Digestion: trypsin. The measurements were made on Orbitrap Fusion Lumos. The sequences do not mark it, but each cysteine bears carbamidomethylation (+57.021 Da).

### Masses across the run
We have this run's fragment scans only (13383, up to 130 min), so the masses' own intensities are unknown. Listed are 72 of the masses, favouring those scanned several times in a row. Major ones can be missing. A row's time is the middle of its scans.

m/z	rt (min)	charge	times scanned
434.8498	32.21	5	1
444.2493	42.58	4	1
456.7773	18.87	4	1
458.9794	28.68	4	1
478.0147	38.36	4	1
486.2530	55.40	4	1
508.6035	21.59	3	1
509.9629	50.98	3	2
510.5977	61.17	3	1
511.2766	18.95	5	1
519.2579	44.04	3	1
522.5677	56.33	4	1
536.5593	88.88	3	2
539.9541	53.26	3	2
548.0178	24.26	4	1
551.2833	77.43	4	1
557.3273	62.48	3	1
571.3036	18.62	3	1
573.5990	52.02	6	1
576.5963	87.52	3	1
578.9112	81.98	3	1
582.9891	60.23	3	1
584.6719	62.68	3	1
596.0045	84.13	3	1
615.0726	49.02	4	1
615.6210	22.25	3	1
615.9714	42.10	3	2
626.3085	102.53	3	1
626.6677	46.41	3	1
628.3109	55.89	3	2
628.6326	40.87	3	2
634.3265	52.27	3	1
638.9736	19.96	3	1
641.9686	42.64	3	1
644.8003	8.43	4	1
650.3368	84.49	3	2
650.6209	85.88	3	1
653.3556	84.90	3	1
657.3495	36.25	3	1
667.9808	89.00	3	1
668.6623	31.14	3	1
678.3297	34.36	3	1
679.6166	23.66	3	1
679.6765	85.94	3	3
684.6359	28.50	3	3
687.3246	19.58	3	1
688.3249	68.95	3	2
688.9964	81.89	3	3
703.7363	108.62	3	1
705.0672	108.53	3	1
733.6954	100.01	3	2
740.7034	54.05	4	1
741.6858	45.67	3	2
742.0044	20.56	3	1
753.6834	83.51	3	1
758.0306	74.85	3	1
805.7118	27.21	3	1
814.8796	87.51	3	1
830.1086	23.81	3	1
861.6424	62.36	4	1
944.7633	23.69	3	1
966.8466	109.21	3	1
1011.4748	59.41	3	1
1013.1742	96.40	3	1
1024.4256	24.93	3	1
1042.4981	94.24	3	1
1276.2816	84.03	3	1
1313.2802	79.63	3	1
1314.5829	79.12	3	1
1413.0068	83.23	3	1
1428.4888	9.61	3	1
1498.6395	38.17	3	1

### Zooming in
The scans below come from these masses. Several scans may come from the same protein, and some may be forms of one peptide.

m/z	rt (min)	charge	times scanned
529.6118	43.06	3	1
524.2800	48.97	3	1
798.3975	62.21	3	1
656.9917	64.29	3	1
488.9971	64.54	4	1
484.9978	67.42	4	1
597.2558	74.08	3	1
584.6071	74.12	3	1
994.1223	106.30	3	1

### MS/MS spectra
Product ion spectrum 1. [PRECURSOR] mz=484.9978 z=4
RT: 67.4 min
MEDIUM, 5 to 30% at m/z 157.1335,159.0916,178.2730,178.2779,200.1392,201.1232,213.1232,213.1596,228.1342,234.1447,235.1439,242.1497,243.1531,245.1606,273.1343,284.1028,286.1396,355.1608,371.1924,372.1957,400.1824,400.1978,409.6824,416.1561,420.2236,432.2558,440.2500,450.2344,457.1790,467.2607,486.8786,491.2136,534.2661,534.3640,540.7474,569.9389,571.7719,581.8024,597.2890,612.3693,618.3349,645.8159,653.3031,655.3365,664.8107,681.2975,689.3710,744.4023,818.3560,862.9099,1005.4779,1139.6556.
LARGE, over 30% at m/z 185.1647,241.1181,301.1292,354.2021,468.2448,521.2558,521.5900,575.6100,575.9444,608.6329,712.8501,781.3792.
Peak annotations: y2+ 234.1447, y3+ 420.2236, y4+ 534.2661, y6+ 744.4023, y9++ 581.8024, y10++ 655.3365, y11++ 712.8501, y12++ 781.3792, y12+++ 521.2558, y13++ 862.9099, y13+++ 575.6100, y14+++ 608.6329, b2+ 213.1596, b9++ 597.2890, b10++ 645.8159, a2+ 185.1647, int VYH 400.1978, int YHD 416.1561, Imm-W 159.0916, y12+++ iso1 521.5900, y13+++ iso1 575.9444
Sequence: LVYHDFFRDPLNWSK
Estimated confidence: confident, 99%

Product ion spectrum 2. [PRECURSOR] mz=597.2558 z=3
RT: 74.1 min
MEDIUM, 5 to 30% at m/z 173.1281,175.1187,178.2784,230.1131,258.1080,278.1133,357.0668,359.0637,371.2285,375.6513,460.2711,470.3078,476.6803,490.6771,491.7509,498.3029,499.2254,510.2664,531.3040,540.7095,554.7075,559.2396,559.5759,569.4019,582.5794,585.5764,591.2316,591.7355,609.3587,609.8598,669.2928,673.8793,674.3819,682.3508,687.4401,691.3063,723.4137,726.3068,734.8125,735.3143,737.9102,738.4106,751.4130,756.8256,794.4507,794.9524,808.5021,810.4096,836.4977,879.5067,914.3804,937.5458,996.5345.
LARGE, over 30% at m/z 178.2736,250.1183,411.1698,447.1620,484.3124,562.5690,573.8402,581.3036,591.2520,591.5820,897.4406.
Peak annotations: y1+ 175.1187, y4+ 510.2664, y5+ 581.3036, y6+ 682.3508, y7+ 810.4096, y8+ 897.4406, y12++ 691.3063, y13++ 756.8256, y14+++ 559.2396, b2+ 278.1133, a2+ 250.1183, precursor-H2O+++ 591.2520, precursor-NH3+++ 591.5820, y14+++ iso1 559.5759
Sequence: NYMAFLDSQTATFSR and a calcium ion in place of two protons (+37.947 Da), position not fixed by the fragments
Estimated confidence: probable, 90%

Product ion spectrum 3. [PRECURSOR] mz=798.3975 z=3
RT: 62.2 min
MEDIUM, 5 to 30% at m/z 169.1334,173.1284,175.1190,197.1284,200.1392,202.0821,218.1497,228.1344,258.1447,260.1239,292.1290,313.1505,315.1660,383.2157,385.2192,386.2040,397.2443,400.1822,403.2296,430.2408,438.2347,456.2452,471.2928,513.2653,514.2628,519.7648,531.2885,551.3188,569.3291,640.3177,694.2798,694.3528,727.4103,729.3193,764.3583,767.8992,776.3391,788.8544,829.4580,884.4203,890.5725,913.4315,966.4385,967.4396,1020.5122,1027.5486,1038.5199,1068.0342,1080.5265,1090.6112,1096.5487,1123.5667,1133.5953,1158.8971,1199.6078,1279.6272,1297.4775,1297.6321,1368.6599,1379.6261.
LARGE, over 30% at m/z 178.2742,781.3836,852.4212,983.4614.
Peak annotations: y3+ 403.2296, y4+ 531.2885, y5+ 694.3528, y6+ 781.3836, y7+ 852.4212, y8+ 983.4614, y12+ 1368.6599, y16++ 884.4203, b3+ 260.1239, b5+ 456.2452, b6+ 569.3291, b14+ 1297.6321, y2-NH3+ 258.1447, y3-H2O+ 385.2192, y3-NH3+ 386.2040, y4-NH3+ 514.2628, y6-NH3+ 764.3583, y8-NH3+ 966.4385, b5-H2O+ 438.2347, b6-H2O+ 551.3188, b14-H2O+ 1279.6272, int PV-CO 169.1334, int PV 197.1284, int NS 202.0821, int YQ 292.1290, int NSI 315.1660, int PNST 400.1822, y8-NH3+ iso1 967.4396
Sequence: SATPVLGPNSTANSIMASYQQQK
Estimated confidence: confident, 99%

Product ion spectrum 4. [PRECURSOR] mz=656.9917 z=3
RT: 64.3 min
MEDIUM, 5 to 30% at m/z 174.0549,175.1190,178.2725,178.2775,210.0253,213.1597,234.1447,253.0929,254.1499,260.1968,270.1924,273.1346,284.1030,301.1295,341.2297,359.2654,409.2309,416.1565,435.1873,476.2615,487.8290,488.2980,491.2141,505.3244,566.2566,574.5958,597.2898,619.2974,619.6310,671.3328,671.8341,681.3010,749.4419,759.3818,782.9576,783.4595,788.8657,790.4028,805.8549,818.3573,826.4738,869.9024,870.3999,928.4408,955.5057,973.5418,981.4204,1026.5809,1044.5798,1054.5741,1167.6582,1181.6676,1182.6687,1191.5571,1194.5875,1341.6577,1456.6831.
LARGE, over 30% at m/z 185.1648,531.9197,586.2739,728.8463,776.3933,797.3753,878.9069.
Relative to scan 1, the neutral mass is about 31.99 Da heavier. Shared peaks include scan 1's b2+, b9++ and y2+. Shifted by that mass, divided by the ion's charge: that scan's y4+ to 566.2566, y6+ to 776.3933, y10++ to 671.3328, y11++ to 728.8463, y12++ to 797.3753.
Peak annotations: y2+ 234.1447, y4+ 566.2566, y6+ 776.3933, y9+ 1194.5875, y10+ 1341.6577, y10++ 671.3328, y11+ 1456.6831, y11++ 728.8463, y12++ 797.3753, y12+++ 531.9197, y13++ 878.9069, y13+++ 586.2739, y14++ 928.4408, y14+++ 619.2974, b2+ 213.1597, b9++ 597.2898, b12++ 759.3818, y3-NH3+ 435.1873, y12-NH3++ 788.8657, y13-H2O++ 869.9024, y13-NH3++ 870.3999, a2+ 185.1648, int HD 253.0929, int YH-CO 273.1346, int YH 301.1295, int YHD 416.1565, y14+++ iso1 619.6310, y10++ iso1 671.8341
Sequence: LVYHDFFRDPLNW(+31.99)SK
Estimated confidence: probable, 90%

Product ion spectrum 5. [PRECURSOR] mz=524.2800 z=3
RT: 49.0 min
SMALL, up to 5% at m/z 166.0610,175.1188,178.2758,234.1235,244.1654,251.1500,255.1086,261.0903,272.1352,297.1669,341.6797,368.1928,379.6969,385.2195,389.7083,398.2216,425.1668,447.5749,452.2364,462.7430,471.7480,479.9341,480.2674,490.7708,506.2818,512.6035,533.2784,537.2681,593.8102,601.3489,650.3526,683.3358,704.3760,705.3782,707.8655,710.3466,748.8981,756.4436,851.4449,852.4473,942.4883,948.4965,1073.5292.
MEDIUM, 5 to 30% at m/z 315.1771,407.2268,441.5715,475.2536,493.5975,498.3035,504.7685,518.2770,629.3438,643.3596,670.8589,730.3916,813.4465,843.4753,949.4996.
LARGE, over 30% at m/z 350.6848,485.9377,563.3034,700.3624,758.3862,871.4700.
Peak annotations: y1+ 175.1188, y6+ 700.3624, y6++ 350.6848, y7+ 813.4465, y7++ 407.2268, y8+ 942.4883, y8++ 471.7480, y12++ 707.8655, b6+ 629.3438, b6++ 315.1771, b7+ 758.3862, b7++ 379.6969, b8+ 871.4700, y6-NH3+ 683.3358, y6-H2O++ 341.6797, y7-H2O++ 398.2216, y8-H2O++ 462.7430, y13-NH3++ 748.8981, a6+ 601.3489, a7+ 730.3916, a8+ 843.4753, precursor-H2O+++ 518.2770
Sequence: GVKWSAELEADLPR
Estimated confidence: possible, 55%

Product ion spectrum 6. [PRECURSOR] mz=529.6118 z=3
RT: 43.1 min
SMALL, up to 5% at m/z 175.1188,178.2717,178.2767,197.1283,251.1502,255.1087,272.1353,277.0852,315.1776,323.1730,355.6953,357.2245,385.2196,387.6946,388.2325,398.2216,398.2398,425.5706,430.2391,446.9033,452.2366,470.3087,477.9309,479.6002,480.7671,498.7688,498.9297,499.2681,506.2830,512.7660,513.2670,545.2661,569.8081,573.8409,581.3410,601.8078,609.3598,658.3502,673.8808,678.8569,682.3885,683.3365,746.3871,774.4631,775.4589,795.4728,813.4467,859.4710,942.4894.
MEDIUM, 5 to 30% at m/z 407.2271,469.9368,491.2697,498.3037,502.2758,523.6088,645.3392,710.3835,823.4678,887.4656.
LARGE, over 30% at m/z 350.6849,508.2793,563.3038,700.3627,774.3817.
Peak annotations: -
Sequence: no confident match

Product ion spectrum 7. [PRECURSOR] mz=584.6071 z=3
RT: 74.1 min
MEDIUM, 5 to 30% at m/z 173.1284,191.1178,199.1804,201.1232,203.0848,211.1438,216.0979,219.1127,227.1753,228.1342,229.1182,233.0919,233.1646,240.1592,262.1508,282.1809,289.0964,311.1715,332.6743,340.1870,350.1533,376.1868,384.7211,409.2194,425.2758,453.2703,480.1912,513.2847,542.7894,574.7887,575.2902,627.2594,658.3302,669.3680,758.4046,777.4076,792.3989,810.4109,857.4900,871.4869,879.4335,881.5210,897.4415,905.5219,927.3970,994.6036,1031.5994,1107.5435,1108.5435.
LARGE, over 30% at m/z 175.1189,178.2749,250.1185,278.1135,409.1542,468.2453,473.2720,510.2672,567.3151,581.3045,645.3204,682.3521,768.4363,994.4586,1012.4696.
Against scan 2, the neutral mass is about 37.95 Da lighter. Shared peaks include scan 2's b2+, y1+, y4+, y5+, y6+, y7+ and y8+.
Peak annotations: y1+ 175.1189, y2+ 262.1508, y3+ 409.2194, y4+ 510.2672, y5+ 581.3045, y6+ 682.3521, y7+ 810.4109, y8+ 897.4415, y9+ 1012.4696, b2+ 278.1135, b3+ 409.1542, b4+ 480.1912, b5+ 627.2594, y6-H2O++ 332.6743, y7-H2O+ 792.3989, y8-H2O+ 879.4335, y9-H2O+ 994.4586, y10-H2O+ 1107.5435, a2+ 250.1185, int AF-CO 191.1178, int LD-CO 201.1232, int MA 203.0848, int SQ 216.0979, int AF 219.1127, int LD 229.1182, int MAF 350.1533, int FLD 376.1868, y10-H2O+ iso1 1108.5435
Sequence: NYMAFLDSQTATFSR
Estimated confidence: confident, 99%

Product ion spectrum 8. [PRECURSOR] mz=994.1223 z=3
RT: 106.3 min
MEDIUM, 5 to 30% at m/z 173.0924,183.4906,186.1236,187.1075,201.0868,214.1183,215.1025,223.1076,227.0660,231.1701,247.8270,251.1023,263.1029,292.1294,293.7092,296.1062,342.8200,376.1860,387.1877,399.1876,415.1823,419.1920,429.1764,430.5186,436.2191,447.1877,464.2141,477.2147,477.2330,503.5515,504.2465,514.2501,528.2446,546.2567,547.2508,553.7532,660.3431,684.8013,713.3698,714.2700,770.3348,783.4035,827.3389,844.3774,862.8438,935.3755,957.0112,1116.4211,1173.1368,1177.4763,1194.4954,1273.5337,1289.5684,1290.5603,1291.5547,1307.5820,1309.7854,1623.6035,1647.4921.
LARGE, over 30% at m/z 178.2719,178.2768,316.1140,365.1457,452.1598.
Peak annotations: y2+ 231.1701, b2+ 251.1023, b3+ 365.1457, b4+ 464.2141, b11+ 1194.4954, b12+ 1307.5820, b4-NH3+ 447.1877, b5-H2O+ 547.2508, b9-NH3+ 935.3755, b11-NH3+ 1177.4763, b12-H2O+ 1289.5684, b12-NH3+ 1290.5603, a2+ 223.1076, a4+ 436.2191, int AED 316.1140, int IFD 376.1860, int VAED 415.1823, int CYQ 452.1598, int IFDT 477.2330, int QIFD 504.2465, b12-NH3+ iso1 1291.5547
Sequence: SYNVTNGTDNQICYQIFDTTVAEDVI
Estimated confidence: possible, 60%

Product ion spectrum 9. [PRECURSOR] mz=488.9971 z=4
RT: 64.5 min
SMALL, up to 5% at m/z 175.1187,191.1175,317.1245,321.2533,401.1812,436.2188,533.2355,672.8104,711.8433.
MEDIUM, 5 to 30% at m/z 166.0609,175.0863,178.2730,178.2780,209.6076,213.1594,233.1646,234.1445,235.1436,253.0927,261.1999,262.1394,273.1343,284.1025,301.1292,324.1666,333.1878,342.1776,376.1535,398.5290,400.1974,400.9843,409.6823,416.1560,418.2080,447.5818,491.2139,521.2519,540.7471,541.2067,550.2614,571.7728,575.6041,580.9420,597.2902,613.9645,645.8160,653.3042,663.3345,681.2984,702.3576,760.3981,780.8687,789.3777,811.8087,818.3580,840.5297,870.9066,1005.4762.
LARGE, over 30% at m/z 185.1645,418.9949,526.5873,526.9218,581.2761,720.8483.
Relative to scan 1, this peptide measures about 16.00 Da heavier. Shared peaks include that scan's b2+, b9++, b10++ and y2+. Moved by the same mass, divided by the ion's charge: scan 1's y3+ to 436.2188, y4+ to 550.2614, y6+ to 760.3981, y11++ to 720.8483, y12++ to 789.3777.
Peak annotations: y2+ 234.1445, y3+ 436.2188, y4+ 550.2614, y6+ 760.3981, y11++ 720.8483, y12++ 789.3777, y12+++ 526.5873, y13++ 870.9066, y13+++ 580.9420, y14+++ 613.9645, b2+ 213.1594, b9++ 597.2902, b9+++ 398.5290, b10++ 645.8160, b11++ 702.3576, y3-H2O+ 418.2080, y3-H2O++ 209.6076, y4-NH3+ 533.2355, y11-H2O++ 711.8433, y12-NH3++ 780.8687, a2+ 185.1645, int VYH 400.1974, int YHD 416.1560, y12+++ iso1 526.9218
Sequence: LVYHDFFRDPLNW(+15.99)SK
Estimated confidence: probable, 90%

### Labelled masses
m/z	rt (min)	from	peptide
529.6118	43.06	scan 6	not assigned
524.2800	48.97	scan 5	GVKWSAELEADLPR (uncertain)
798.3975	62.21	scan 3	SATPVLGPNSTANSIMASYQQQK
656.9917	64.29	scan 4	LVYHDFFRDPLNW(+31.99)SK
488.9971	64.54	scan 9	LVYHDFFRDPLNW(+15.99)SK
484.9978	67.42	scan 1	LVYHDFFRDPLNWSK
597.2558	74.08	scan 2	NYMAFLDSQTATFSR and a calcium ion in place of two protons (+37.947 Da), position not fixed by the fragments
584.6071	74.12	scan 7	NYMAFLDSQTATFSR
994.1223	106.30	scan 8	SYNVTNGTDNQICYQIFDTTVAEDVI (uncertain)